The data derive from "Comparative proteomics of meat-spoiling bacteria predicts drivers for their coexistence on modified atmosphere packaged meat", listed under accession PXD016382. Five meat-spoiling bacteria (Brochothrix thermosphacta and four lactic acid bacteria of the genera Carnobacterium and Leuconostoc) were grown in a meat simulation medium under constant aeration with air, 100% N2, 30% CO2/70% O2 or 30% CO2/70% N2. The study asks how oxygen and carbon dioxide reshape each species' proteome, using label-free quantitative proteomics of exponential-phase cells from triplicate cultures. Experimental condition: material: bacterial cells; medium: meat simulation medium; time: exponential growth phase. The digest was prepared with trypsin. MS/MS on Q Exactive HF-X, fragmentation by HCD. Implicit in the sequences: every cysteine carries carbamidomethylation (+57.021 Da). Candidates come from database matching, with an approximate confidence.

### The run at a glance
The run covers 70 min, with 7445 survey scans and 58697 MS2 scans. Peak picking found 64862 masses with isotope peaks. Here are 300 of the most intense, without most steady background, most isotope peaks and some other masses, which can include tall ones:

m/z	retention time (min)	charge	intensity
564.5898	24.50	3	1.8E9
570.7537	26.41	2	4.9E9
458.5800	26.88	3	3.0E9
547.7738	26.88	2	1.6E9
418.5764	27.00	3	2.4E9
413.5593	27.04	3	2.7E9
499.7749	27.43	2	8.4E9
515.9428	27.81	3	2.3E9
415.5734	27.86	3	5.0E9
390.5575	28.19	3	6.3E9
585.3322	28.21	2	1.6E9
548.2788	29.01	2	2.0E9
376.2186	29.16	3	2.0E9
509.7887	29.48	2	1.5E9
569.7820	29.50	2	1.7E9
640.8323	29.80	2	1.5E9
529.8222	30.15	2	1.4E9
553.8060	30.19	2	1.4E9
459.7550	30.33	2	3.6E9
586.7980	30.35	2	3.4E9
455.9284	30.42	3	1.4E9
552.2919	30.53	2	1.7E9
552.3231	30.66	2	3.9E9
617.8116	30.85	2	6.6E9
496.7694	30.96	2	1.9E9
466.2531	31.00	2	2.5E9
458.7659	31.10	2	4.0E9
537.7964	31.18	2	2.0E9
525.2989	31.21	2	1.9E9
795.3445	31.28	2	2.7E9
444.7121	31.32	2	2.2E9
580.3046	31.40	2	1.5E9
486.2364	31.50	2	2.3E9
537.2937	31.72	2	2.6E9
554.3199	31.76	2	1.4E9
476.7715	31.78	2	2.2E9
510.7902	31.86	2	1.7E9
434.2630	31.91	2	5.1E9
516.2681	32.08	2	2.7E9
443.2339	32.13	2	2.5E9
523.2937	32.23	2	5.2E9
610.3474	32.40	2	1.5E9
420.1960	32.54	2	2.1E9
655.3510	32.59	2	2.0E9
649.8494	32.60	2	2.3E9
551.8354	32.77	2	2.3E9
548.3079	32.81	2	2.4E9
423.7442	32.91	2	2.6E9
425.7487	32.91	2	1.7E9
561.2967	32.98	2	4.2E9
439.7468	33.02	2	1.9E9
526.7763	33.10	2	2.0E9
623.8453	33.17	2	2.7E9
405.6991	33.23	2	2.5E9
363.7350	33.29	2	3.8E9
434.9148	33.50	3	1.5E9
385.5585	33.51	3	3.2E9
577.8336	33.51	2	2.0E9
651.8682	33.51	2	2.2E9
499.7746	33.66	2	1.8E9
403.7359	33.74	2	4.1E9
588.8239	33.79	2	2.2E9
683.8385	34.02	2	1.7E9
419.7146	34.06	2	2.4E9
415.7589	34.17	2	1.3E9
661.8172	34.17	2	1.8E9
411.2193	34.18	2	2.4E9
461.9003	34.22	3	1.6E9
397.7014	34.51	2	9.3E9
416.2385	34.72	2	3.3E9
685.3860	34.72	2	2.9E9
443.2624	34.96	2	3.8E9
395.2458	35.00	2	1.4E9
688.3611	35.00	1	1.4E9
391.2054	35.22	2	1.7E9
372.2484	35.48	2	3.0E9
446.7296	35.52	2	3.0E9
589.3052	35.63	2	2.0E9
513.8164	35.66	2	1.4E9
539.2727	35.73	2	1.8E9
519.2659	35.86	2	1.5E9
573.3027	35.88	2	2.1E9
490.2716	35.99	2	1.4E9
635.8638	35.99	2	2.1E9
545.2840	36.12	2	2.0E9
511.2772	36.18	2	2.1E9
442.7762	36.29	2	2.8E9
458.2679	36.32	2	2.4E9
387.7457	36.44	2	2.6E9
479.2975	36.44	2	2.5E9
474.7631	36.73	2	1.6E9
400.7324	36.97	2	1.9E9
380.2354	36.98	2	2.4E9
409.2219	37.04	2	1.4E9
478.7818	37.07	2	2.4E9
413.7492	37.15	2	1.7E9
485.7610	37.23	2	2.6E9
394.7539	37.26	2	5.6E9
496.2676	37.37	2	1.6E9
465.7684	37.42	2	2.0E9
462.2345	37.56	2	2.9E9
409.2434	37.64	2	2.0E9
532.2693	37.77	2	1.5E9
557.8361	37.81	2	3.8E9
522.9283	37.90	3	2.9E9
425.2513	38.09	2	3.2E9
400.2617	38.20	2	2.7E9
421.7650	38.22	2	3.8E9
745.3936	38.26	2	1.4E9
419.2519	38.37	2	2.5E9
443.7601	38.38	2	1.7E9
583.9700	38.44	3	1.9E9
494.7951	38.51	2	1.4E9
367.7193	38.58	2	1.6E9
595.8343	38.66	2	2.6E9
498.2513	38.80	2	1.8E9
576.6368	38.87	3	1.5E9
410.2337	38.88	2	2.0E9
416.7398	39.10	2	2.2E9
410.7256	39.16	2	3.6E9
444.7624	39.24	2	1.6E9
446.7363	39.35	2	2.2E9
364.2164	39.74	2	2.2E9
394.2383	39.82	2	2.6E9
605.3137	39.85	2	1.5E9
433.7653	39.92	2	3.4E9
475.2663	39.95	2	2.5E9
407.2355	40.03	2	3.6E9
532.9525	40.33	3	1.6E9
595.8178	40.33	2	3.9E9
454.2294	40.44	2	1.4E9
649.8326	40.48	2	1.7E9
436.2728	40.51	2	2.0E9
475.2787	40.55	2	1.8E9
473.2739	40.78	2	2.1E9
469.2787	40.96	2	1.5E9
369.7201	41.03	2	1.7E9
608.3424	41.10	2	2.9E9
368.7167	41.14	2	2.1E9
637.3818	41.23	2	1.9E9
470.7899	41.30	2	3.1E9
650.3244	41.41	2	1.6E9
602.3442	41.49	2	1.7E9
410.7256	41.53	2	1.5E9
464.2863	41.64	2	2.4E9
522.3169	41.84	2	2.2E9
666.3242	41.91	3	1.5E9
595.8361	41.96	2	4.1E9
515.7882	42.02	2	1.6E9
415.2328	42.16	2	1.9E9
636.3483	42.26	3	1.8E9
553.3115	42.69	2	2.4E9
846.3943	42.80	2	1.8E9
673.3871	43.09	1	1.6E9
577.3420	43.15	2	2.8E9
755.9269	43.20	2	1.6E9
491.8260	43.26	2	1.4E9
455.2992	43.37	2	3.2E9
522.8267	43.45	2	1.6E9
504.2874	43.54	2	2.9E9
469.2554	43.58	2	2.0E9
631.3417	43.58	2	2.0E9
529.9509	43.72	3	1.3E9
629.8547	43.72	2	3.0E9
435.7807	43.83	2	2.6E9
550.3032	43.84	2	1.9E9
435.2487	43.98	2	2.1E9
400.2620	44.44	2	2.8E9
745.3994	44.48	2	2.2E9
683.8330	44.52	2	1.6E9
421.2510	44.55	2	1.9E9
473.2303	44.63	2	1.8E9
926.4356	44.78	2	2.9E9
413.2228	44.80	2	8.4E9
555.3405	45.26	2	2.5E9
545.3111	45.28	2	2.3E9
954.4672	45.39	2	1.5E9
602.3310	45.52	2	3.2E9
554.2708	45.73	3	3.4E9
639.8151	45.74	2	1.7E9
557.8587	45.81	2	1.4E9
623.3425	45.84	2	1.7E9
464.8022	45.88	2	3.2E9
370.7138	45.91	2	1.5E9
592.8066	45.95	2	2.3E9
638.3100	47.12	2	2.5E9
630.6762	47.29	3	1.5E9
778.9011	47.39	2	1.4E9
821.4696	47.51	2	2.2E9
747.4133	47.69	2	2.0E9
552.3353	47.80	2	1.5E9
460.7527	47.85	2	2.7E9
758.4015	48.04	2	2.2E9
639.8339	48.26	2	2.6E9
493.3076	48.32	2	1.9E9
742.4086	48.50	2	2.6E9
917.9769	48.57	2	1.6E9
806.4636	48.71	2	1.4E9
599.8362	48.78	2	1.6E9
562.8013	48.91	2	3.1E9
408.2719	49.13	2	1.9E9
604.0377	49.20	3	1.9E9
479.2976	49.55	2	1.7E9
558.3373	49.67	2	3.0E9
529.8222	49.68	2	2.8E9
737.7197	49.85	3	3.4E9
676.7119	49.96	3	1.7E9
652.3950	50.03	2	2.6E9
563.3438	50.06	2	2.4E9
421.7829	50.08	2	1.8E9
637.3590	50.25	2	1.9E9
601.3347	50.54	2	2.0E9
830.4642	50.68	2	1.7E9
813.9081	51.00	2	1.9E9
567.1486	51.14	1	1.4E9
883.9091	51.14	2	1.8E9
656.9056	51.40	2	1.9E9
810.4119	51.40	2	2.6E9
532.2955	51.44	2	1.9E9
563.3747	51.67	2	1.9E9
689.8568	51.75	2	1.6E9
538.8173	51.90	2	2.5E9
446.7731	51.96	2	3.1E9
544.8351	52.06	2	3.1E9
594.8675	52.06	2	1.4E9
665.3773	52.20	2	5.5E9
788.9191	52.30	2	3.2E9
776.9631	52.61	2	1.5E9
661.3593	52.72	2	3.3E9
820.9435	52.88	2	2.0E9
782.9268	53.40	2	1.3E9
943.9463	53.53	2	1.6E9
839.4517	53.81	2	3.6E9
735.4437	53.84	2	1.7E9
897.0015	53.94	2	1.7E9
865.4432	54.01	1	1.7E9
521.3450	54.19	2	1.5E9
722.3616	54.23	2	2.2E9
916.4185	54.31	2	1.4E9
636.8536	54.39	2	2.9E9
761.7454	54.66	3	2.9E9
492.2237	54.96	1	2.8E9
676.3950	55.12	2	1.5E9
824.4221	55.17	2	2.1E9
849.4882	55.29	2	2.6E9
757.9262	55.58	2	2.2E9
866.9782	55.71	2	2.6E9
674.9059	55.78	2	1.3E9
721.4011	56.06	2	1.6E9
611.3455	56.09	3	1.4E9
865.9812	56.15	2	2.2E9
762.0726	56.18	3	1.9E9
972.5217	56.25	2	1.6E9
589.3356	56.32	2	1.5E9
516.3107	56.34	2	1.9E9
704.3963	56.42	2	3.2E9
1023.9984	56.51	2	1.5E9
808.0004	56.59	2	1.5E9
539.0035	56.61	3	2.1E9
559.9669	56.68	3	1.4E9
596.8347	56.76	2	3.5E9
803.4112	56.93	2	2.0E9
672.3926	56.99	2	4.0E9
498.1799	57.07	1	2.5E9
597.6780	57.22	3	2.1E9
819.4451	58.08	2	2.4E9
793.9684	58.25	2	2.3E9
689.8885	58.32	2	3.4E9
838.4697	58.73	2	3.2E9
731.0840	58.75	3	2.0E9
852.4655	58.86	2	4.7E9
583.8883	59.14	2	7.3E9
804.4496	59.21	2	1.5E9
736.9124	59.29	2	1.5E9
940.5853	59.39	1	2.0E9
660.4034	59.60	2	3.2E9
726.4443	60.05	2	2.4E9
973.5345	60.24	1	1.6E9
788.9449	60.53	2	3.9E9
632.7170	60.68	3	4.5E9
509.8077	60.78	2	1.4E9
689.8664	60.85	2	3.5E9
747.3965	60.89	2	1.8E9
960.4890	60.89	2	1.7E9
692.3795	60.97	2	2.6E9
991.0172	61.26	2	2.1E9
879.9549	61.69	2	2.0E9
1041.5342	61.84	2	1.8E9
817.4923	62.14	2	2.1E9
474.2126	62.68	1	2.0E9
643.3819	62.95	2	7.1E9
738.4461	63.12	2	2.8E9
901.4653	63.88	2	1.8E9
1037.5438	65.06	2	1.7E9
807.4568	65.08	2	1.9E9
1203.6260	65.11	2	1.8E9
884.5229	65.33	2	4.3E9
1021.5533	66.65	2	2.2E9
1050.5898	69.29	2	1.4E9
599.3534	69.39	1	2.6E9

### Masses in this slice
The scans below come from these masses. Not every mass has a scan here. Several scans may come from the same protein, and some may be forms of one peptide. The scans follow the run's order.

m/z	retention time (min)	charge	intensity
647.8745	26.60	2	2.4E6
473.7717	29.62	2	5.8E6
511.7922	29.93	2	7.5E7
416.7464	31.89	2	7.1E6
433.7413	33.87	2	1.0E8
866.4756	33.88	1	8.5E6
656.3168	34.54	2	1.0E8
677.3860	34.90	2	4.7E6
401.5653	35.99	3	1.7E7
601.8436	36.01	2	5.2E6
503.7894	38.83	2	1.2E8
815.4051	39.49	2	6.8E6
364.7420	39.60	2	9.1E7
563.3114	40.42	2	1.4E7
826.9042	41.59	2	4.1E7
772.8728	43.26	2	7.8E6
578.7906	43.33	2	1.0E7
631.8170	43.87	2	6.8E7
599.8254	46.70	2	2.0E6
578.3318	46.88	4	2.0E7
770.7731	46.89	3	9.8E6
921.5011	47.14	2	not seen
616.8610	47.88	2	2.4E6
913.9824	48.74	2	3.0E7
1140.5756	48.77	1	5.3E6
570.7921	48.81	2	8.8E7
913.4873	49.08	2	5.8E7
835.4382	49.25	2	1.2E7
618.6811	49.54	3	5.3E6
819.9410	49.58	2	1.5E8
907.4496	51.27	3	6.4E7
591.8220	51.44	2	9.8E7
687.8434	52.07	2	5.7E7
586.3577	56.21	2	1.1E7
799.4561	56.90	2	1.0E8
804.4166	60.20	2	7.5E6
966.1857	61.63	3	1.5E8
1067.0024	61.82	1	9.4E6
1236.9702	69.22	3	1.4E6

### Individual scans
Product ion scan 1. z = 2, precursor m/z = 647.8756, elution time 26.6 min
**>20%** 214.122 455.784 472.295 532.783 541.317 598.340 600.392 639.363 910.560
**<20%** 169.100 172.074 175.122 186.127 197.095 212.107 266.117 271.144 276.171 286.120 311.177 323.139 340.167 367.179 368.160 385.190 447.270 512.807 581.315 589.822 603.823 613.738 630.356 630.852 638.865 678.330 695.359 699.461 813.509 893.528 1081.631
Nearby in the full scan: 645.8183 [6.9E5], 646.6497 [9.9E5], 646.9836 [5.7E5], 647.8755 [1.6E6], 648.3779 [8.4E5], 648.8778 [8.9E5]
Fragment matches:
m/z 910.560: y8
m/z 455.784: y8 2+
m/z 472.295: y4
m/z 600.392: y5
m/z 214.122: b2
m/z 598.340: y11 2+
m/z 541.317: y10 2+
m/z 639.363: p-NH3 2+
m/z 385.190: b4
m/z 1081.631: y10
m/z 271.144: b3
m/z 175.122: y1
m/z 512.807: y9 2+
m/z 699.461: y6
m/z 212.107: NP internal
m/z 311.177: PNV internal
m/z 813.509: y7
m/z 286.120: NGN internal
m/z 447.270: y8-NH3 2+
m/z 368.160: b4-NH3
m/z 589.822: y11-NH3 2+
m/z 367.179: b4-H2O
m/z 893.528: y8-NH3
m/z 678.330: b7-NH3
m/z 276.171: y2
m/z 638.865: p-H2O 2+
m/z 172.074: NG internal
m/z 197.095: b2-NH3
m/z 186.127: a2
m/z 695.359: b7
Leading candidate: VNGNPNVKPVTR
Probability correct: 0.99
Source protein: Catabolite control protein A (ccpA, A0A1D2KYW2)

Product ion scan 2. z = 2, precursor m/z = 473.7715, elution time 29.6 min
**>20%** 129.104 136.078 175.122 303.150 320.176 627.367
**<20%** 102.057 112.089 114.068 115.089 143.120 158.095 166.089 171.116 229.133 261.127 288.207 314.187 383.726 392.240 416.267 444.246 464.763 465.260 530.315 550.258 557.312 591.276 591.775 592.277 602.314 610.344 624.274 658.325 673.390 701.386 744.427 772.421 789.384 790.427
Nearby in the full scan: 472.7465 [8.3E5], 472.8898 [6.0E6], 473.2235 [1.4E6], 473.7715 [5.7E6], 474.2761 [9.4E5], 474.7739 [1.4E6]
Fragment matches:
m/z 627.367: y6
m/z 303.150: b2-NH3
m/z 175.122: y1
m/z 136.078: Y immonium
m/z 320.176: b2
m/z 772.421: b7
m/z 701.386: b6
m/z 143.120: AV-CO internal
m/z 314.187: y6 2+
m/z 465.260: p-NH3 2+
m/z 602.314: b5
m/z 158.095: y1-NH3
m/z 229.133: y2-NH3
m/z 744.427: a7
m/z 112.089: R-NH3 immonium
m/z 392.240: y7 2+
m/z 673.390: a6
m/z 383.726: y7-NH3 2+
m/z 464.763: p-H2O 2+
m/z 416.267: y4
m/z 171.116: AV internal
m/z 610.344: y6-NH3
m/z 530.315: y5
Leading candidate: YRPNAVAR
Probability correct: 0.99
Source protein: Catabolite control protein A (ccpA, A0A1D2KYW2)

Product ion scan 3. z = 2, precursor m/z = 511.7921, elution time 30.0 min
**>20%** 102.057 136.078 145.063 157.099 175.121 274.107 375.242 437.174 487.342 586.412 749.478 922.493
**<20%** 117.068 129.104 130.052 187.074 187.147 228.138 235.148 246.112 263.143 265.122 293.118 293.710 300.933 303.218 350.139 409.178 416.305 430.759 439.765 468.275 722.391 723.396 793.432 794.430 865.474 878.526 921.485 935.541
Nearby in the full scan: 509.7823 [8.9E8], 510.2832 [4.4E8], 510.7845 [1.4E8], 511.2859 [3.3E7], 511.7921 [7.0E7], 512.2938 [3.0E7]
Fragment matches:
m/z 487.342: y4
m/z 586.412: y5
m/z 274.107: b3
m/z 749.478: y6
m/z 145.063: b2
m/z 175.121: y1
m/z 102.057: E immonium
m/z 375.242: y6 2+
m/z 136.078: Y immonium
m/z 437.174: b4
m/z 416.305: y3
m/z 430.759: y7-H2O 2+
m/z 468.275: y8 2+
m/z 117.068: a2
m/z 878.526: y7
m/z 303.218: y2
m/z 235.148: YV-CO internal
m/z 187.074: GE internal
m/z 293.118: EY internal
m/z 409.178: a4
m/z 439.765: y7 2+
m/z 265.122: EY-CO internal
m/z 293.710: y5 2+
m/z 246.112: a3
m/z 263.143: YV internal
m/z 350.139: GEY internal
m/z 935.541: y8
Leading candidate: SGEYVALKR
Probability correct: 0.99
Source protein: ABC transporter substrate-binding protein (CNY62_11230, A0A1D2KW31)

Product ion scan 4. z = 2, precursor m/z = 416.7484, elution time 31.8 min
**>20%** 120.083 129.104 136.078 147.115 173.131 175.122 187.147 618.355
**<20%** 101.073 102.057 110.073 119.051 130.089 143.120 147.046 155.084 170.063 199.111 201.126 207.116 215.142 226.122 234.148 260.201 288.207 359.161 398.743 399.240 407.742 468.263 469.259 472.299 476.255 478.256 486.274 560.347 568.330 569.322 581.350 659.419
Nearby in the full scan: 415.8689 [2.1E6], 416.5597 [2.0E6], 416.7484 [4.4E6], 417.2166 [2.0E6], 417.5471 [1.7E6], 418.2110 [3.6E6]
Fragment matches: no assignments
Leading candidate: not identified

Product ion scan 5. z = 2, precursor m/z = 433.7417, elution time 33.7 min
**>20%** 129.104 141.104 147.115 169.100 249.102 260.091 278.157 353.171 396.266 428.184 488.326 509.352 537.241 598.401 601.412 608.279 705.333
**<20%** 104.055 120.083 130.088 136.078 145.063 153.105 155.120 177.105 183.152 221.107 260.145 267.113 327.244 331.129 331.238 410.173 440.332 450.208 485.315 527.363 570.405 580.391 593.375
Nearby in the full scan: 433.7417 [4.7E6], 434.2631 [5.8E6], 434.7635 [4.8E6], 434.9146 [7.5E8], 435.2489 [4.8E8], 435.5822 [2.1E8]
Compared with scan 3, the neutral mass is about 156.10 Da lighter. Shared peaks include that scan's b2. Shifted by that mass: that scan's y2 to 147.115 (y1 here), y4 to 331.238 (y3 here), y6 to 593.375 (y5 here).
Fragment matches:
m/z 147.115: y1
m/z 130.088: y1-NH3
m/z 145.063: b2
m/z 593.375: y5
m/z 331.238: y3
m/z 136.078: Y immonium
Leading candidate: SGEYVALK
Probability correct: 0.90
Source protein: ABC transporter substrate-binding protein (CNY62_11230, A0A1D2KW31)

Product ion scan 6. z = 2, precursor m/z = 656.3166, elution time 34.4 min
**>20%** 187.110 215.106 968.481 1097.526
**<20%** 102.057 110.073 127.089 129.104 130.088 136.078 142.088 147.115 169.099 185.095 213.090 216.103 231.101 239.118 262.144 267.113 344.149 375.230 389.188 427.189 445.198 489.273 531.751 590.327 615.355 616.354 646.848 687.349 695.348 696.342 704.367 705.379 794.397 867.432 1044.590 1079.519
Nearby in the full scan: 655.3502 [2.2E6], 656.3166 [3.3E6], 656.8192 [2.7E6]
Fragment matches:
m/z 187.110: a2
m/z 215.106: b2
m/z 968.481: y8
m/z 1097.526: y9
m/z 867.432: y7
m/z 704.367: y6
m/z 344.149: b3
m/z 136.078: Y immonium
m/z 590.327: y5
m/z 262.144: y2
m/z 147.115: y1
m/z 1079.519: y9-H2O
m/z 489.273: y4
m/z 129.104: y1-H2O
m/z 213.090: ET-H2O internal
m/z 427.189: b4-H2O
m/z 375.230: y3
m/z 102.057: E immonium
m/z 130.088: y1-NH3
m/z 216.103: NT internal
m/z 231.101: ET internal
m/z 445.198: b4
Leading candidate: DVETYNTNLDK
Probability correct: 0.99
Source protein: ABC transporter substrate-binding protein (CNY62_11230, A0A1D2KW31)

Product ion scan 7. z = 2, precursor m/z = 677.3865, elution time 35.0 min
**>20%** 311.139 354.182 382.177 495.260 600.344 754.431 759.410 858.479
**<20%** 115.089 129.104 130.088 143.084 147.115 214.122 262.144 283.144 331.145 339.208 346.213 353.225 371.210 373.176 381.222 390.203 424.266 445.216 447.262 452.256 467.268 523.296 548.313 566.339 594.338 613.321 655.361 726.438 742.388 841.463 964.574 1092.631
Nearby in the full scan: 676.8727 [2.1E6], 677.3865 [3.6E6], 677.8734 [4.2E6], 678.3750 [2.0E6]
Fragment matches:
m/z 754.431: b7
m/z 600.344: y5
m/z 354.182: b3-NH3
m/z 147.115: y1
m/z 129.104: y1-H2O
m/z 262.144: y2
m/z 726.438: a7
m/z 964.574: b9
m/z 655.361: b6
m/z 390.203: y3
m/z 339.208: PIQ internal
m/z 373.176: y3-NH3
m/z 371.210: b3
m/z 1092.631: b10
m/z 130.088: y1-NH3
Leading candidate: RVDANVVPIQDK
Probability correct: 0.99
Source protein: histidine kinase (BTBSAS_70073, A0A1D2LG12)

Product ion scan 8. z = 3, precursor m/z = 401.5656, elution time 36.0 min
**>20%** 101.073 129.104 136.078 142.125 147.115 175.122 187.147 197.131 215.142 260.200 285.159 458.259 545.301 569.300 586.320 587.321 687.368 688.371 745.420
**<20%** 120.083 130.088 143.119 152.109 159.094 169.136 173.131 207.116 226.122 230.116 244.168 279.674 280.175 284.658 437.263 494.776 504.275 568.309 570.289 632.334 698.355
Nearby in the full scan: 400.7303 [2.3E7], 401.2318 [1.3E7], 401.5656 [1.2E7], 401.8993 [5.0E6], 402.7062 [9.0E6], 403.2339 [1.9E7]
Fragment matches:
m/z 129.104: y1-H2O
m/z 187.147: a2
m/z 101.073: Q immonium
m/z 545.301: y9 2+
m/z 745.420: y6
m/z 215.142: b2
m/z 147.115: y1
m/z 197.131: b2-H2O
m/z 260.200: y2
m/z 130.088: y1-NH3
m/z 437.263: y7 2+
m/z 632.334: y5
m/z 494.776: y8 2+
m/z 504.275: y4
Leading candidate: ITDKLQDELK
Probability correct: 0.99
Source protein: Catabolite control protein A (ccpA, A0A1D2KYW2)

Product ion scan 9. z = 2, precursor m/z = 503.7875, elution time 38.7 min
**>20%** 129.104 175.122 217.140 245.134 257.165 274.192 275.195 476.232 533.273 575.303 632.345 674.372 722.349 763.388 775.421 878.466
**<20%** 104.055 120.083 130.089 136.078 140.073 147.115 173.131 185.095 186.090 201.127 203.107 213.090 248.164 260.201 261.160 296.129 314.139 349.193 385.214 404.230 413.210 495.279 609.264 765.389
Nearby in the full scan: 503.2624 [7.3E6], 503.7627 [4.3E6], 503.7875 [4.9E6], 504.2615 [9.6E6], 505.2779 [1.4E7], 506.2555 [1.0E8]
Fragment matches:
m/z 632.345: y5-H2O
m/z 878.466: y7
m/z 147.115: y1
m/z 765.389: y6
m/z 120.083: F immonium
m/z 261.160: y2
m/z 130.089: y1-NH3
Leading candidate: KLDELFNK
Probability correct: 0.90
Source protein: ABC transporter substrate-binding protein (CNY62_11230, A0A1D2KW31)

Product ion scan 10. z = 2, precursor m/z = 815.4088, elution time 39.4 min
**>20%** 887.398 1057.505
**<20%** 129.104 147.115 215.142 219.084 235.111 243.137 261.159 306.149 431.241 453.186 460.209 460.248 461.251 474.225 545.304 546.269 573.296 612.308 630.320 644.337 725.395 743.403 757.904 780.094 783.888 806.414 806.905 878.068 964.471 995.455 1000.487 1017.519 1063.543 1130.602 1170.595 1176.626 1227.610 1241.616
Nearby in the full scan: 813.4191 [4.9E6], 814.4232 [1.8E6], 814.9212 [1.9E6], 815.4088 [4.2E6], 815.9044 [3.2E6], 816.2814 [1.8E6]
Fragment matches:
m/z 887.398: y7
m/z 1057.505: y9
m/z 630.320: b7
m/z 431.241: y3
m/z 1000.487: y8
m/z 546.269: y4
m/z 612.308: b7-H2O
m/z 1227.610: y11
m/z 743.403: b8
m/z 573.296: b6
m/z 725.395: b8-H2O
m/z 1170.595: y10
m/z 460.209: b5
m/z 545.304: a6
Leading candidate: VSDTGIGIPEDDQQR
Probability correct: 0.90
Source protein: histidine kinase (BTBSAS_70073, A0A1D2LG12)

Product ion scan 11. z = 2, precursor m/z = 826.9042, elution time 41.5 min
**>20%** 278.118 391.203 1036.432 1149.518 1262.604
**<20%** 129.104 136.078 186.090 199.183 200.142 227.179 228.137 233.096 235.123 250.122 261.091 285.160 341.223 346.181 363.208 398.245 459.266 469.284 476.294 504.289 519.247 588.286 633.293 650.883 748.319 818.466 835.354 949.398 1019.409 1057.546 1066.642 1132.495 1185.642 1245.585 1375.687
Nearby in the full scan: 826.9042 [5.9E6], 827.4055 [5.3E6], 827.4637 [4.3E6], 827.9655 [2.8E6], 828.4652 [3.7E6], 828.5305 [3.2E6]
Fragment matches:
m/z 278.118: b2
m/z 391.203: b3
m/z 1149.518: y10
m/z 1036.432: y9
m/z 1262.604: y11
m/z 136.078: Y immonium
m/z 504.289: b4
m/z 949.398: y8
m/z 835.354: y7
m/z 633.293: y5
m/z 476.294: a4
m/z 341.223: NII internal
m/z 199.183: II-CO internal
m/z 227.179: II internal
m/z 129.104: y1-H2O
m/z 261.091: b2-NH3
m/z 1132.495: y10-NH3
m/z 1375.687: y12
m/z 200.142: NI-CO internal
m/z 228.137: NI internal
m/z 1019.409: y9-NH3
m/z 363.208: a3
m/z 250.122: a2
m/z 748.319: y6
m/z 519.247: y4
m/z 1245.585: y11-NH3
Leading candidate: YNIILSNSDNNEEK
Probability correct: 0.99
Source protein: Catabolite control protein A (ccpA, A0A1D2KYW2)

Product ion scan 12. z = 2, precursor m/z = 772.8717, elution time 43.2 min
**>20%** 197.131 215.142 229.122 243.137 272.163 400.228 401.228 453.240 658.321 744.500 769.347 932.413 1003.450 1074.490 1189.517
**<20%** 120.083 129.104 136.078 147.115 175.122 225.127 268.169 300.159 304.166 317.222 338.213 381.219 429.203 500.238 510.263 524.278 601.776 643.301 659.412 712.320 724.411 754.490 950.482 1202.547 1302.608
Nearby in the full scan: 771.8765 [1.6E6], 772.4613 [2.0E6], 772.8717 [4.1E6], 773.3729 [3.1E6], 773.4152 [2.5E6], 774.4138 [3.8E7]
Fragment matches:
m/z 243.137: b2
m/z 215.142: a2
m/z 932.413: y8
m/z 769.347: y7
m/z 1189.517: y11
m/z 1003.450: y9
m/z 1074.490: y10
m/z 453.240: b4-H2O
m/z 229.122: ID internal
m/z 1302.608: y12
m/z 524.278: b5-H2O
m/z 225.127: b2-H2O
m/z 338.213: b3-H2O
m/z 300.159: IDA internal
m/z 381.219: y3
m/z 136.078: Y immonium
m/z 129.104: y1-H2O
m/z 147.115: y1
m/z 510.263: y4
m/z 712.320: y6
Leading candidate: ELIDAAYGSDEYAK
Probability correct: 0.99
Source protein: ABC transporter substrate-binding protein (CNY62_11230, A0A1D2KW31)

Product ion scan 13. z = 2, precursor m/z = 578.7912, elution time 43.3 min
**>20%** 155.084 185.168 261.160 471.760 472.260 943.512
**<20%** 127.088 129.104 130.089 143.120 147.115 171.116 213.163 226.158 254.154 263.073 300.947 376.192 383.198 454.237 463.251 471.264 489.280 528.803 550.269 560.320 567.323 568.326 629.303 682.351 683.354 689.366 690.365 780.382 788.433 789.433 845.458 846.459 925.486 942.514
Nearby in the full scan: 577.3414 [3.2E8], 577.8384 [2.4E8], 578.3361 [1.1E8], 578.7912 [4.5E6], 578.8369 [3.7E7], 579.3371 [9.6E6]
Fragment matches:
m/z 682.351: b7-H2O
m/z 143.120: a2
m/z 147.115: y1
m/z 550.269: y9 2+
m/z 130.089: y1-NH3
m/z 171.116: b2
m/z 629.303: y5
Leading candidate: GIEDIATM[Oxidation]YK
Probability correct: 0.90
Source protein: Catabolite control protein A (ccpA, A0A1D2KYW2)

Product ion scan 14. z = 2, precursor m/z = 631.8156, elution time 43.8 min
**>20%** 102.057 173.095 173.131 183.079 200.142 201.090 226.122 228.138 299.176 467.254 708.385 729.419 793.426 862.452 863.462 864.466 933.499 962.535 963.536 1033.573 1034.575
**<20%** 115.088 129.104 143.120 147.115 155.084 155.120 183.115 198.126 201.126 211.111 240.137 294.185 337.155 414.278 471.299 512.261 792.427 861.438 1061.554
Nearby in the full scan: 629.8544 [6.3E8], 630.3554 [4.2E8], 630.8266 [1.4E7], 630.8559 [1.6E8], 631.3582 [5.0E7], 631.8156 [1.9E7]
Fragment matches:
m/z 708.385: y6
m/z 933.499: y8
m/z 467.254: y8 2+
m/z 183.079: b2-H2O
m/z 201.090: b2
m/z 173.095: a2
m/z 102.057: a1
m/z 512.261: y4
m/z 294.185: y2
m/z 147.115: y1
m/z 129.104: y1-H2O
Leading candidate: EAEPQPVSMFK
Probability correct: 0.99
Source protein: ABC transporter substrate-binding protein (CNY62_11230, A0A1D2KW31)

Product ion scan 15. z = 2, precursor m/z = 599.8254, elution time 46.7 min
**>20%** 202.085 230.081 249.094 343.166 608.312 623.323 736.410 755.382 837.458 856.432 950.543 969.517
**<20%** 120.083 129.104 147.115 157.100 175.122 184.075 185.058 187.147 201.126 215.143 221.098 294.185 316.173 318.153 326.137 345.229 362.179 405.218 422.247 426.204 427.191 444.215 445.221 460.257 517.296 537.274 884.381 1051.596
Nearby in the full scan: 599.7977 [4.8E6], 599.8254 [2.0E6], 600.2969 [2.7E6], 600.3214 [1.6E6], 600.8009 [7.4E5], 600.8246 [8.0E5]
Fragment matches:
m/z 837.458: y7
m/z 249.094: b2
m/z 623.323: y5
m/z 950.543: y8
m/z 736.410: y6
m/z 345.229: y3
m/z 362.179: b3
m/z 221.098: a2
m/z 445.221: b4-H2O
m/z 175.122: y1
m/z 517.296: y9-H2O 2+
m/z 1051.596: y9
m/z 460.257: y4
Leading candidate: M[Oxidation]TITIYDVAR
Probability correct: 0.90
Source protein: Catabolite control protein A (ccpA, A0A1D2KYW2)
Apparently also in the isolation window: NDITFADQFK, 2+, precursor 599.80. Ions: y1 147.115, b2 230.081, y2 294.185, b3 343.166, y3 422.247, b4 444.215, y4 537.274, y5 608.312, y6 755.382, y7 856.432, y8 969.517

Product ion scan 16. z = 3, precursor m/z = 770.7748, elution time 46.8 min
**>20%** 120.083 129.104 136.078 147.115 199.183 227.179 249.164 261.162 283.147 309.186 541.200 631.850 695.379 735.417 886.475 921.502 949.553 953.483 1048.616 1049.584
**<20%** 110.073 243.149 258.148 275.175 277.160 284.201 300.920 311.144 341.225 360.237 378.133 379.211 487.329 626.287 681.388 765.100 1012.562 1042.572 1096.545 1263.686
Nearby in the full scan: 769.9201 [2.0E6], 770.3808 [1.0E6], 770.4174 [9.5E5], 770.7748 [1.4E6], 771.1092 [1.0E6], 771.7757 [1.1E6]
Fragment matches:
m/z 199.183: a2
m/z 949.553: y8
m/z 735.417: y6
m/z 136.078: Y immonium
m/z 631.850: b11 2+
m/z 147.115: y1
m/z 129.104: y1-H2O
m/z 921.502: y16 2+
m/z 227.179: b2
m/z 695.379: y18 3+
m/z 1048.616: y9
m/z 275.175: y2
m/z 1042.572: y18 2+
m/z 681.388: b12 2+
m/z 258.148: y2-NH3
m/z 243.149: NK internal
m/z 765.100: p-NH3 3+
m/z 110.073: H immonium
m/z 341.225: b3
Leading candidate: LLNKEEITSPHVTLPYSIQK
Probability correct: 0.90
Source protein: Catabolite control protein A (ccpA, A0A1D2KYW2)

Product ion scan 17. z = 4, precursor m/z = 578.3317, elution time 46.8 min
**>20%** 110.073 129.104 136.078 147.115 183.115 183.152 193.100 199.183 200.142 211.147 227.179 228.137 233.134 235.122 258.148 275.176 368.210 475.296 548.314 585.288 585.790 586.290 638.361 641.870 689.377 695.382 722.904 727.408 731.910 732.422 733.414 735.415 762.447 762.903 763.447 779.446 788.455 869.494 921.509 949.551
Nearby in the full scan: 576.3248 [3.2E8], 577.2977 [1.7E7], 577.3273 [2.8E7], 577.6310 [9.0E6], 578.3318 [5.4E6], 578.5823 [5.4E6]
Same neutral mass as scan 16, at another charge and at about the same time. Recurring here: that scan's b2, y1, y2, y6, y8 and y18 3+.
Fragment matches:
m/z 199.183: a2
m/z 735.415: y6
m/z 200.142: LN-CO internal
m/z 368.210: y6 2+
m/z 475.296: y4
m/z 129.104: y1-H2O
m/z 183.152: LP-CO internal
m/z 727.408: b6
m/z 147.115: y1
m/z 949.551: y8
m/z 110.073: H immonium
m/z 235.122: PH internal
m/z 136.078: Y immonium
m/z 228.137: LN internal
m/z 722.904: b13-H2O 2+
m/z 638.361: y5
m/z 731.910: b13 2+
m/z 258.148: y2-NH3
m/z 227.179: b2
m/z 275.176: y2
m/z 641.870: y11 2+
m/z 695.382: y18 3+
m/z 211.147: LP internal
m/z 788.455: b14 2+
m/z 779.446: b14-H2O 2+
Leading candidate: LLNKEEITSPHVTLPYSIQK
Probability correct: 0.99
Source protein: Catabolite control protein A (ccpA, A0A1D2KYW2)

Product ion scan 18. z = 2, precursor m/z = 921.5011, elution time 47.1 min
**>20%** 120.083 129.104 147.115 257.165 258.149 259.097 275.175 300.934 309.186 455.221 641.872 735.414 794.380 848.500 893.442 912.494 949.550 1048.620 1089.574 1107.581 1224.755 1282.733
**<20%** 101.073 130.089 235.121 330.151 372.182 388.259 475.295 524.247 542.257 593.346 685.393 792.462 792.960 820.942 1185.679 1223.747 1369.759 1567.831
Relative to scan 17, this peptide measures about 468.31 Da lighter. The peaks in common include that scan's y1, y2, y4, y6, y8 and y11 2+. Moved by the same mass: scan 17's b6 to 259.097 (b2 here).
Fragment matches:
m/z 735.414: y6
m/z 1282.733: y11
m/z 912.494: p-H2O 2+
m/z 641.872: y11 2+
m/z 949.550: y8
m/z 259.097: b2
m/z 275.175: y2
m/z 1107.581: b10
m/z 258.149: y2-NH3
m/z 1048.620: y9
m/z 1089.574: b10-H2O
m/z 257.165: y2-H2O
m/z 893.442: b8
m/z 147.115: y1
m/z 794.380: b7
m/z 129.104: y1-H2O
m/z 455.221: b4-H2O
m/z 848.500: y7
m/z 235.121: PH internal
m/z 388.259: y3
m/z 372.182: b3
m/z 792.960: y14 2+ 13C
m/z 593.346: y10 2+
m/z 475.295: y4
m/z 1567.831: b14
m/z 792.462: y14 2+
m/z 542.257: b5-H2O
m/z 1369.759: y12
m/z 1185.679: y10
m/z 130.089: y1-NH3
m/z 685.393: y12 2+
m/z 101.073: Q immonium
Leading candidate: EEITSPHVTLPYSIQK
Probability correct: 0.99
Source protein: Catabolite control protein A (ccpA, A0A1D2KYW2)

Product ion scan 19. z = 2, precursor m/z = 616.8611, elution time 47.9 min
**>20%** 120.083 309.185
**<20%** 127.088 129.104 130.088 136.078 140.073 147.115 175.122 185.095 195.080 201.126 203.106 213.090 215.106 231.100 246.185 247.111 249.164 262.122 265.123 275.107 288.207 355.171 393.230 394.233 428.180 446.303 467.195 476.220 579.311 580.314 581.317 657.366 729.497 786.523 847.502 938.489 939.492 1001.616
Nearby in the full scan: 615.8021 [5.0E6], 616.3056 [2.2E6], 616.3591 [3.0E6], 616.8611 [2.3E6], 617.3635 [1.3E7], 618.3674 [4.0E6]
Fragment matches:
m/z 786.523: y8
m/z 147.115: y1
m/z 129.104: y1-H2O
m/z 1001.616: y11
m/z 213.090: b2-H2O
m/z 246.185: y2
m/z 446.303: y4
m/z 130.088: y1-NH3
m/z 203.106: a2
m/z 231.100: b2
m/z 729.497: y7
m/z 428.180: b5-H2O
Leading candidate: ETGGTGLGLSIVK isolated at M+1
Probability correct: 0.90
Source protein: histidine kinase (BTBSAS_70073, A0A1D2LG12)

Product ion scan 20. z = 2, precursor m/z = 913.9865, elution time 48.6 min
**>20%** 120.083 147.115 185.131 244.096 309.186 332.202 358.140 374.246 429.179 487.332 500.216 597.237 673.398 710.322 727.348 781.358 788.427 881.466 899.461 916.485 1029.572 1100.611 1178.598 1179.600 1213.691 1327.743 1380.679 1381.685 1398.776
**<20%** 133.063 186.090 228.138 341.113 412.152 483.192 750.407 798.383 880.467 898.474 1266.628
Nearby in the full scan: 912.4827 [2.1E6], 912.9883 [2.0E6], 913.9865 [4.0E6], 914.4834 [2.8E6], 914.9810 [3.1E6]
Fragment matches:
m/z 1100.611: y10
m/z 788.427: y7
m/z 1029.572: y9
m/z 244.096: b2
m/z 429.179: b4
m/z 358.140: b3
m/z 673.398: y6
m/z 899.461: y8-NH3
m/z 1327.743: y12
m/z 374.246: y3
m/z 727.348: b7
m/z 1398.776: y13
m/z 916.485: y8
m/z 1213.691: y11
m/z 500.216: b5
m/z 185.131: LA internal
m/z 781.358: b8-NH3
m/z 487.332: y4
m/z 597.237: b6-NH3
m/z 710.322: b7-NH3
m/z 147.115: y1
m/z 483.192: b5-NH3
m/z 228.138: NL internal
m/z 341.113: b3-NH3
m/z 412.152: b4-NH3
m/z 186.090: NA internal
m/z 898.474: y8-H2O
m/z 798.383: b8
Leading candidate: DQNAANLALQN[Deamidated]GEINLK
Probability correct: 0.90
Source protein: ABC transporter substrate-binding protein (CNY62_11230, A0A1D2KW31)

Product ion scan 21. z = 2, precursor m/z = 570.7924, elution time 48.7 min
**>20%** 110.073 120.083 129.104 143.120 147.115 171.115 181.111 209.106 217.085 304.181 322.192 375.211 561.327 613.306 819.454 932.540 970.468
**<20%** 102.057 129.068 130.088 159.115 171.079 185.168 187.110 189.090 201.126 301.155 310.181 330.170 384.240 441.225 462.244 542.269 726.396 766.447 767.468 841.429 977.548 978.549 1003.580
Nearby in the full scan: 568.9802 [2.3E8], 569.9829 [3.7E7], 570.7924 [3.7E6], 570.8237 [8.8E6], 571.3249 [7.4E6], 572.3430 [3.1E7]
Relative to scan 13, the neutral mass is about 16.00 Da lighter. The peaks in common include that scan's b2 and y1. Shifted by that mass: scan 13's y5 to 613.306.
Fragment matches:
m/z 143.120: a2
m/z 970.468: y8
m/z 171.115: b2
m/z 147.115: y1
m/z 613.306: y5
m/z 129.104: y1-H2O
m/z 841.429: y7
m/z 542.269: y4
m/z 310.181: y2
m/z 130.088: y1-NH3
m/z 726.396: y6
m/z 441.225: y3
m/z 102.057: E immonium
Leading candidate: GIEDIATMYK
Probability correct: 0.99
Source protein: Catabolite control protein A (ccpA, A0A1D2KYW2)
Apparently also in the isolation window: HALPFLSPMK, 2+, precursor 570.82. Ions: b2 209.106, b3 322.192, y3 375.211, y4 462.244, y7 819.454, y8 932.540, y9 1003.580

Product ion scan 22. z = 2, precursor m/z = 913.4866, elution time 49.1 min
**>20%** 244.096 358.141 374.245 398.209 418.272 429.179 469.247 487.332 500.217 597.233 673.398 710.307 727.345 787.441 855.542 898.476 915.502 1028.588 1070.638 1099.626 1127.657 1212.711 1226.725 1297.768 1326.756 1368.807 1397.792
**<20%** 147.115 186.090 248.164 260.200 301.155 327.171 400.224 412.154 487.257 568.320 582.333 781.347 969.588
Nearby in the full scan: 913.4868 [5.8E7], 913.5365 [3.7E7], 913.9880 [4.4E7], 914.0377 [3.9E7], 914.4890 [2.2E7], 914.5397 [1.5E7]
Relative to scan 20, this peptide measures about 1.00 Da lighter. The peaks in common include scan 20's b3, b4, b5, b7, y1, y3, y4 and y6. Shifted by that mass: that scan's y7 to 787.441, y8 to 915.502, y9 to 1028.588, y10 to 1099.626, y11 to 1212.711.
Fragment matches:
m/z 1099.626: y10
m/z 244.096: b2
m/z 1028.588: y9
m/z 429.179: b4
m/z 358.141: b3
m/z 374.245: y3
m/z 1326.756: y12
m/z 787.441: y7
m/z 915.502: y8
m/z 1397.792: y13
m/z 1212.711: y11
m/z 727.345: b7
m/z 898.476: y8-NH3
m/z 500.217: b5
m/z 487.332: y4
m/z 673.398: y6
m/z 597.233: b6-NH3
m/z 147.115: y1
m/z 412.154: b4-NH3
m/z 186.090: NA internal
m/z 260.200: y2
Leading candidate: DQNAANLALQNGEINLK
Probability correct: 0.99
Source protein: ABC transporter substrate-binding protein (CNY62_11230, A0A1D2KW31)
Apparently also in the isolation window: ISVSAAAVGTNPQLVAVTK, 2+, precursor 913.53. Ions: y2 248.164, y4 418.272, y8 855.542, y9 969.588, y10 1070.638, y11 1127.657, y12 1226.725, y13 1297.768, y14 1368.807

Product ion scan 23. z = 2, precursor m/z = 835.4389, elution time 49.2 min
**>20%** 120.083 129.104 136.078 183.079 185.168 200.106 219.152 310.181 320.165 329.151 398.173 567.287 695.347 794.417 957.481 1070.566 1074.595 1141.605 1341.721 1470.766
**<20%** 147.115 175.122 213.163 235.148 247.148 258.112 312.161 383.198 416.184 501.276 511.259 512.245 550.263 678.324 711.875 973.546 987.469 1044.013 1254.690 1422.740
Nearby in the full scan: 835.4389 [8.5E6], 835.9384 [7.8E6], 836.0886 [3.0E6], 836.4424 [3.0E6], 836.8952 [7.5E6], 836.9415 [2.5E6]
Fragment matches:
m/z 200.106: b2
m/z 1141.605: y9
m/z 957.481: y7
m/z 1070.566: y8
m/z 136.078: Y immonium
m/z 183.079: b2-NH3
m/z 794.417: y6
m/z 329.151: b3
m/z 695.347: y5
m/z 398.173: b4-H2O
m/z 1470.766: y12
m/z 129.104: y1-H2O
m/z 310.181: y2
m/z 1341.721: y11
m/z 567.287: y4
m/z 416.184: b4
m/z 147.115: y1
m/z 258.112: QE internal
m/z 511.259: b5-H2O
m/z 1254.690: y10
m/z 678.324: y5-NH3
m/z 512.245: b5-NH3
m/z 550.263: y4-NH3
Leading candidate: AQESIALYVQQEYK
Probability correct: 0.99
Source protein: ABC transporter substrate-binding protein (CNY62_11230, A0A1D2KW31)

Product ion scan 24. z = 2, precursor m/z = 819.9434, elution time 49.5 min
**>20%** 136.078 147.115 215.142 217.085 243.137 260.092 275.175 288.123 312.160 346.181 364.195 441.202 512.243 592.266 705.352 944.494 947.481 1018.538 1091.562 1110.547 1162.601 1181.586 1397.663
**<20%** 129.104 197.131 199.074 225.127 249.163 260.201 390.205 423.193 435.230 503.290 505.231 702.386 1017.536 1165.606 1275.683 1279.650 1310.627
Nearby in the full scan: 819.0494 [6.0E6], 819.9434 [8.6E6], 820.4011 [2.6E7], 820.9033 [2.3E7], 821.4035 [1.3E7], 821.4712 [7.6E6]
Fragment matches:
m/z 136.078: Y immonium
m/z 1162.601: y10
m/z 346.181: b3-H2O
m/z 1091.562: y9
m/z 944.494: y8
m/z 364.195: b3
m/z 147.115: y1
m/z 129.104: y1-H2O
m/z 260.201: y2
m/z 702.386: y6
m/z 435.230: SYLA internal
m/z 1275.683: y11
Leading candidate: LSYLAFNQNQEALK
Probability correct: 0.99
Source protein: ABC transporter substrate-binding protein (CNY62_11230, A0A1D2KW31)
Apparently also in the isolation window: EISEAYEILSDDQK, 2+, precursor 820.40. Ions: b2 243.137, y2 275.175, y3 390.205, y4 505.231, y5 592.266, y6 705.352, y8 947.481, y9 1110.547, y10 1181.586, y11 1310.627, y12 1397.663

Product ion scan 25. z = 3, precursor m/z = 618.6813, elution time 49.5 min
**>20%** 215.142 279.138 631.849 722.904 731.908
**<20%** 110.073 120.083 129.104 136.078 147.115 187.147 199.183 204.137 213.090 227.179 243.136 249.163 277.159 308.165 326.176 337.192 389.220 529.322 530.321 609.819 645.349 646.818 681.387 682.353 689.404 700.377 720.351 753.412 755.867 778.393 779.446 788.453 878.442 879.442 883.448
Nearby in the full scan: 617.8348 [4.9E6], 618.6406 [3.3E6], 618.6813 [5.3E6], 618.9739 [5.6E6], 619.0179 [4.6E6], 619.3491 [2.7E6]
Compared with scan 17, this peptide measures about 456.28 Da lighter. Recurring here: scan 17's b2, b13 2+ and b14 2+. Shifted by that mass: scan 17's y6 to 279.138 (y2 here).
Fragment matches:
m/z 279.138: y2
m/z 722.904: b13-H2O 2+
m/z 731.908: b13 2+
m/z 631.849: b11 2+
m/z 215.142: IT internal
m/z 136.078: Y immonium
m/z 199.183: a2
m/z 779.446: b14-H2O 2+
m/z 681.387: b12 2+
m/z 243.136: EI internal
m/z 788.453: b14 2+
m/z 227.179: b2
m/z 110.073: H immonium
m/z 187.147: IT-CO internal
Leading candidate: LLNKEEITSPHVTLPY
Probability correct: 0.70
Alternative assignments: another sequence or form (0.30)
Source protein: Catabolite control protein A (ccpA, A0A1D2KYW2), if the peptide is right

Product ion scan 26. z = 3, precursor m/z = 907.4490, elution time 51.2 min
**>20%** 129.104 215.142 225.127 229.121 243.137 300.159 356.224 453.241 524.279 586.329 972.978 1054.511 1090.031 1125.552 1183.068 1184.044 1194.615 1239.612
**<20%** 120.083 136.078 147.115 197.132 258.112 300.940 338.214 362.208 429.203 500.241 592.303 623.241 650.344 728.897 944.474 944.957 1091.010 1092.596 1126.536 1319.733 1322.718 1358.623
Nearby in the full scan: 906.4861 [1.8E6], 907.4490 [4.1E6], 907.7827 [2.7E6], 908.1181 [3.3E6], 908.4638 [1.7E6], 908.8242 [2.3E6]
Fragment matches:
m/z 1194.615: y11
m/z 243.137: b2
m/z 215.142: a2
m/z 1054.511: y19 2+
m/z 972.978: y18 2+
m/z 1183.068: y22 2+
m/z 1090.031: y20 2+
m/z 453.241: b4-H2O
m/z 129.104: y1-H2O
m/z 1125.552: y21 2+
m/z 524.279: b5-H2O
m/z 1239.612: y23 2+
m/z 229.121: ID internal
m/z 356.224: b3
m/z 225.127: b2-H2O
m/z 300.159: IDA internal
m/z 592.303: y5
m/z 258.112: DAA internal
m/z 338.214: b3-H2O
m/z 136.078: Y immonium
m/z 1322.718: y12
m/z 147.115: y1
m/z 362.208: y3
m/z 944.474: y17 2+
m/z 120.083: F immonium
Leading candidate: ELIDAAYGSDEYAKPASSFLTENTK
Probability correct: 0.90
Source protein: ABC transporter substrate-binding protein (CNY62_11230, A0A1D2KW31)

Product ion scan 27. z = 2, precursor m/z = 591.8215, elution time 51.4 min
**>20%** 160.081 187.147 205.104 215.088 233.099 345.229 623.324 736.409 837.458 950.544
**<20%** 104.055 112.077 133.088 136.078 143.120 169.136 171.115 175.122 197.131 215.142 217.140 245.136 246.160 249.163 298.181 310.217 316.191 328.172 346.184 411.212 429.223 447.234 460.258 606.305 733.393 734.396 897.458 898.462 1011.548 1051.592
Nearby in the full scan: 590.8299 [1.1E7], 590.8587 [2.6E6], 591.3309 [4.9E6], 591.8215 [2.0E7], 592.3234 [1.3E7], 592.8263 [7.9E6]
Against scan 15, this peptide measures about 16.01 Da lighter. Recurring here: scan 15's y1, y3, y4, y5, y6, y7, y8 and y9.
Fragment matches:
m/z 837.458: y7
m/z 623.324: y5
m/z 736.409: y6
m/z 950.544: y8
m/z 233.099: b2
m/z 215.088: b2-H2O
m/z 205.104: a2
m/z 187.147: TI-CO internal
m/z 345.229: y3
m/z 328.172: b3-H2O
m/z 429.223: b4-H2O
m/z 215.142: TI internal
m/z 104.055: M immonium
m/z 1051.592: y9
m/z 175.122: y1
m/z 460.258: y4
m/z 143.120: VA-CO internal
m/z 298.181: TIT-H2O internal
m/z 447.234: b4
m/z 197.131: TI-H2O internal
m/z 316.191: TIT internal
m/z 136.078: Y immonium
m/z 171.115: VA internal
m/z 246.160: y2
m/z 346.184: b3
Leading candidate: MTITIYDVAR
Probability correct: 0.99
Source protein: Catabolite control protein A (ccpA, A0A1D2KYW2)

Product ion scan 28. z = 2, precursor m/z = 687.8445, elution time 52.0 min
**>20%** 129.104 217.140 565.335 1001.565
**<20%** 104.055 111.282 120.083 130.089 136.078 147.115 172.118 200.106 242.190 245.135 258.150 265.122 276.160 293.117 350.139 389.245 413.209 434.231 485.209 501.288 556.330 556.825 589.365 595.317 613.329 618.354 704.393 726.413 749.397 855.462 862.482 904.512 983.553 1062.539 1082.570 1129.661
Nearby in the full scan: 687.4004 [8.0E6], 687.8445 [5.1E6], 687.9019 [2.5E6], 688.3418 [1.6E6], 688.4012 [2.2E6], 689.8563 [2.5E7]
Fragment matches:
m/z 129.104: y1-H2O
m/z 136.078: Y immonium
m/z 265.122: a2
m/z 293.117: b2
m/z 1082.570: y10
m/z 147.115: y1
m/z 350.139: b3
m/z 749.397: y7
m/z 862.482: y8
m/z 104.055: M immonium
m/z 618.354: y6
m/z 434.231: y4
m/z 130.089: y1-NH3
Leading candidate: YEGYLMALSEAK
Probability correct: 0.95
Source protein: Catabolite control protein A (ccpA, A0A1D2KYW2)

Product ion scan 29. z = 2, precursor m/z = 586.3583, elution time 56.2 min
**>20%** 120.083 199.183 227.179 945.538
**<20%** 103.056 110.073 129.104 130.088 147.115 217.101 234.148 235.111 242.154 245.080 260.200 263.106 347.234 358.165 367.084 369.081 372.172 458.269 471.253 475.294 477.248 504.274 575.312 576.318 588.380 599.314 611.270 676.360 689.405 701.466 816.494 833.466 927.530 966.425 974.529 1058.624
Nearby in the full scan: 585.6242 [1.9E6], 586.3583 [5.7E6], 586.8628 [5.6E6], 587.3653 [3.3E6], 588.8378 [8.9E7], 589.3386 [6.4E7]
Fragment matches:
m/z 199.183: a2
m/z 945.538: y8
m/z 227.179: b2
m/z 816.494: y7
m/z 147.115: y1
m/z 588.380: y5
m/z 475.294: y4
m/z 471.253: b4
m/z 701.466: y6
m/z 347.234: y3
m/z 358.165: IED internal
m/z 129.104: y1-H2O
m/z 234.148: y2
m/z 1058.624: y9
m/z 242.154: LQ internal
m/z 130.088: y1-NH3
m/z 927.530: y8-H2O
m/z 245.080: ED internal
m/z 458.269: y4-NH3
Leading candidate: LIEDILQLSK
Probability correct: 0.99
Source protein: histidine kinase (BTBSAS_70073, A0A1D2LG12)
Apparently also in the isolation window: FDFSHFGQITADELK, 3+, precursor 585.62. Ions: y2 260.200, b2 263.106, y4 504.274, y5 575.312, y6 676.360, b8 966.425, y9 974.529

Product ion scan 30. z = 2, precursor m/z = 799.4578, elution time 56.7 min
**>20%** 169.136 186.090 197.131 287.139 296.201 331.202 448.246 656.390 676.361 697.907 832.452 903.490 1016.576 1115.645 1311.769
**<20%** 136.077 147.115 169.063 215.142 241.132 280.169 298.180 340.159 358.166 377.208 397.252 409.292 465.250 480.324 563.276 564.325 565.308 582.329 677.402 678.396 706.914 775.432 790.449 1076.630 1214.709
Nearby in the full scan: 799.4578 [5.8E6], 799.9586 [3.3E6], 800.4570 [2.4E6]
Fragment matches:
m/z 832.452: y8
m/z 903.490: y9
m/z 1016.576: y10
m/z 1115.645: y11
m/z 1311.769: y13
m/z 186.090: b2
m/z 197.131: PV internal
m/z 296.201: PVV internal
m/z 287.139: b3
m/z 697.907: y14-H2O 2+
m/z 169.136: PV-CO internal
m/z 656.390: y13 2+
m/z 676.361: y6
m/z 448.246: y4
m/z 480.324: PVVLA internal
m/z 280.169: TPV-H2O internal
m/z 564.325: b6-H2O
m/z 563.276: y5
m/z 1214.709: y12
m/z 706.914: y14 2+
m/z 147.115: y1
m/z 677.402: b7-H2O
m/z 465.250: b5-H2O
m/z 565.308: b6-NH3
m/z 377.208: y3
m/z 775.432: y7
m/z 298.180: TPV internal
m/z 397.252: TPVV internal
m/z 582.329: b6
m/z 169.063: b2-NH3
m/z 678.396: b7-NH3
m/z 790.449: p-H2O 2+
Leading candidate: ANTPVVLAGVLDATEK
Probability correct: 0.99
Source protein: Catabolite control protein A (ccpA, A0A1D2KYW2)

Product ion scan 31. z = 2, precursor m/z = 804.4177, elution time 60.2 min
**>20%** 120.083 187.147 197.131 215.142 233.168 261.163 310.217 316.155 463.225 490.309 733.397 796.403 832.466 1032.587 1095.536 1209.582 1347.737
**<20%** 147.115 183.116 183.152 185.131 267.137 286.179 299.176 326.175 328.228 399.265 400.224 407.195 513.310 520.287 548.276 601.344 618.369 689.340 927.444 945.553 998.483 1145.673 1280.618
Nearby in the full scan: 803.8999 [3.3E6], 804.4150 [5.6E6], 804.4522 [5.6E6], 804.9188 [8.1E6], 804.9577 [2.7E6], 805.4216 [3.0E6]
Fragment matches:
m/z 1095.536: y9
m/z 120.083: F immonium
m/z 310.217: b3-H2O
m/z 215.142: b2
m/z 187.147: a2
m/z 197.131: b2-H2O
m/z 1209.582: y10
m/z 796.403: y6
m/z 1280.618: y11
m/z 286.179: TLA internal
m/z 328.228: b3
m/z 147.115: y1
m/z 299.176: LAN internal
m/z 689.340: PAMFEL internal
m/z 520.287: y4
m/z 927.444: y7
m/z 400.224: TLAN internal
m/z 399.265: b4
m/z 548.276: y9 2+
m/z 185.131: LA internal
m/z 998.483: y8
m/z 513.310: b5
Leading candidate: ITLANPAMFELMEK
Probability correct: 0.90
Source protein: histidine kinase (BTBSAS_70073, A0A1D2LG12)
Apparently also in the isolation window: FLSDISLVDQPFVK, 2+, precursor 804.45. Ions: b2 261.163, b4 463.225, y4 490.309, y5 618.369, y6 733.397, y7 832.466, y8 945.553, y9 1032.587, y10 1145.673, y12 1347.737

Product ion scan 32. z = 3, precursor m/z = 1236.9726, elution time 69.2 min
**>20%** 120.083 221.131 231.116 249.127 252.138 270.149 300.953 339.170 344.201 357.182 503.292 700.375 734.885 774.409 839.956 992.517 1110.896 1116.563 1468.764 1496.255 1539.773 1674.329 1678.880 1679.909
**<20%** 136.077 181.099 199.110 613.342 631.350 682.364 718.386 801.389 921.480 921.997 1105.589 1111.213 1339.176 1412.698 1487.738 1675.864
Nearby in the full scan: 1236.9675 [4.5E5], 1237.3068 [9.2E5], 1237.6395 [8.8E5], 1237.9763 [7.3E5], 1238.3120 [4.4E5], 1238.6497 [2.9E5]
Fragment matches:
m/z 231.116: b2-H2O
m/z 734.885: y13 2+
m/z 1496.255: y26 2+
m/z 1468.764: y13
m/z 1116.563: y30 3+
m/z 344.201: b3-H2O
m/z 120.083: F immonium
m/z 249.127: b2
m/z 1678.880: y15
m/z 357.182: NIE internal
m/z 839.956: y15 2+
m/z 992.517: y9
m/z 1674.329: y30 2+
m/z 503.292: y4
m/z 339.170: NIE-H2O internal
m/z 252.138: PTA-H2O internal
m/z 270.149: PTA internal
m/z 700.375: b7-H2O
m/z 1539.773: y27 2+
m/z 774.409: y7
m/z 221.131: a2
m/z 718.386: b7
m/z 921.480: y16 2+
m/z 631.350: b6
m/z 1105.589: y10
m/z 199.110: PT internal
m/z 1487.738: b14-H2O
m/z 613.342: b6-H2O
m/z 136.077: Y immonium
m/z 181.099: PT-H2O internal
Leading candidate: FTLPTASPAFEETLNTFYPIPEHIFAGVDNIEK
Probability correct: 0.90
Source protein: ABC transporter substrate-binding protein (CNY62_11230, A0A1D2KW31)

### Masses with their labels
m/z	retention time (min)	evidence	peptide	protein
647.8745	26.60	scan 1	VNGNPNVKPVTR	ccpA
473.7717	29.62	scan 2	YRPNAVAR	ccpA
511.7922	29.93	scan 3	SGEYVALKR	ABC transporter substrate-binding protein (A0A1D2KW31)
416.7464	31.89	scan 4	unknown	-
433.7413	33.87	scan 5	SGEYVALK	ABC transporter substrate-binding protein (A0A1D2KW31)
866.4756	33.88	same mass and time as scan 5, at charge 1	SGEYVALK	ABC transporter substrate-binding protein (A0A1D2KW31)
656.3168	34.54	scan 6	DVETYNTNLDK	ABC transporter substrate-binding protein (A0A1D2KW31)
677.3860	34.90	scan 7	RVDANVVPIQDK	histidine kinase (A0A1D2LG12)
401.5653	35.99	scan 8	ITDKLQDELK	ccpA
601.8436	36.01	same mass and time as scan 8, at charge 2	ITDKLQDELK	ccpA
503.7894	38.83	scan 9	KLDELFNK	ABC transporter substrate-binding protein (A0A1D2KW31)
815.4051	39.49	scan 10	VSDTGIGIPEDDQQR	histidine kinase (A0A1D2LG12)
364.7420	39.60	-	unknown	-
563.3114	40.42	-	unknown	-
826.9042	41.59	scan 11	YNIILSNSDNNEEK	ccpA
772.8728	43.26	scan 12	ELIDAAYGSDEYAK	ABC transporter substrate-binding protein (A0A1D2KW31)
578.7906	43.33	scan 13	GIEDIATM[Oxidation]YK	ccpA
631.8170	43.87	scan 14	EAEPQPVSMFK	ABC transporter substrate-binding protein (A0A1D2KW31)
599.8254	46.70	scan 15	M[Oxidation]TITIYDVAR	ccpA
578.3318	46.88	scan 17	LLNKEEITSPHVTLPYSIQK	ccpA
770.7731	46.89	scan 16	LLNKEEITSPHVTLPYSIQK	ccpA
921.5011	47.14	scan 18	EEITSPHVTLPYSIQK	ccpA
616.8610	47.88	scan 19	ETGGTGLGLSIVK isolated at M+1	histidine kinase (A0A1D2LG12)
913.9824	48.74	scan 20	DQNAANLALQN[Deamidated]GEINLK	ABC transporter substrate-binding protein (A0A1D2KW31)
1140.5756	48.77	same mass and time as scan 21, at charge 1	GIEDIATMYK	ccpA
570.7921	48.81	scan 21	GIEDIATMYK	ccpA
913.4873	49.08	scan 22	DQNAANLALQNGEINLK	ABC transporter substrate-binding protein (A0A1D2KW31)
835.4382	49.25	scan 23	AQESIALYVQQEYK	ABC transporter substrate-binding protein (A0A1D2KW31)
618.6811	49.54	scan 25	LLNKEEITSPHVTLPY (uncertain)	ccpA, if the peptide is right
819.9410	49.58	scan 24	LSYLAFNQNQEALK	ABC transporter substrate-binding protein (A0A1D2KW31)
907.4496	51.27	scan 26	ELIDAAYGSDEYAKPASSFLTENTK	ABC transporter substrate-binding protein (A0A1D2KW31)
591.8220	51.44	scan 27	MTITIYDVAR	ccpA
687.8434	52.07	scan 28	YEGYLMALSEAK	ccpA
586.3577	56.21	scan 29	LIEDILQLSK	histidine kinase (A0A1D2LG12)
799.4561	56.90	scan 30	ANTPVVLAGVLDATEK	ccpA
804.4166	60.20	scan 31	ITLANPAMFELMEK	histidine kinase (A0A1D2LG12)
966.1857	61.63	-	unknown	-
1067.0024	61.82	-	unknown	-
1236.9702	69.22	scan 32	FTLPTASPAFEETLNTFYPIPEHIFAGVDNIEK	ABC transporter substrate-binding protein (A0A1D2KW31)

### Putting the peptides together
- Scans 1, 2, 8, 11, 13, 15, 16, 17, 18, 21, 27, 28 and 30: 10 peptides of Catabolite control protein A (ccpA, A0A1D2KYW2). These scans cover residues 1-10, 23-34, 46-53, 81-104, 127-136, 138-153, 196-207 and 308-327 of its 332 residues. Scan 25 may belong here too.
- Scans 3, 5, 6, 9, 12, 14, 20, 22, 23, 24, 26 and 32: 11 peptides of ABC transporter substrate-binding protein (CNY62_11230, A0A1D2KW31). These scans cover residues 157-189, 209-217, 238-254, 280-293, 309-333, 338-348, 374-387, 450-457 and 505-515 of its 524 residues.
- Scans 7, 10, 19, 29 and 31: 5 peptides of histidine kinase (BTBSAS_70073, A0A1D2LG12). These scans cover residues 275-288, 332-343, 421-430, 522-536 and 551-563 of its 595 residues.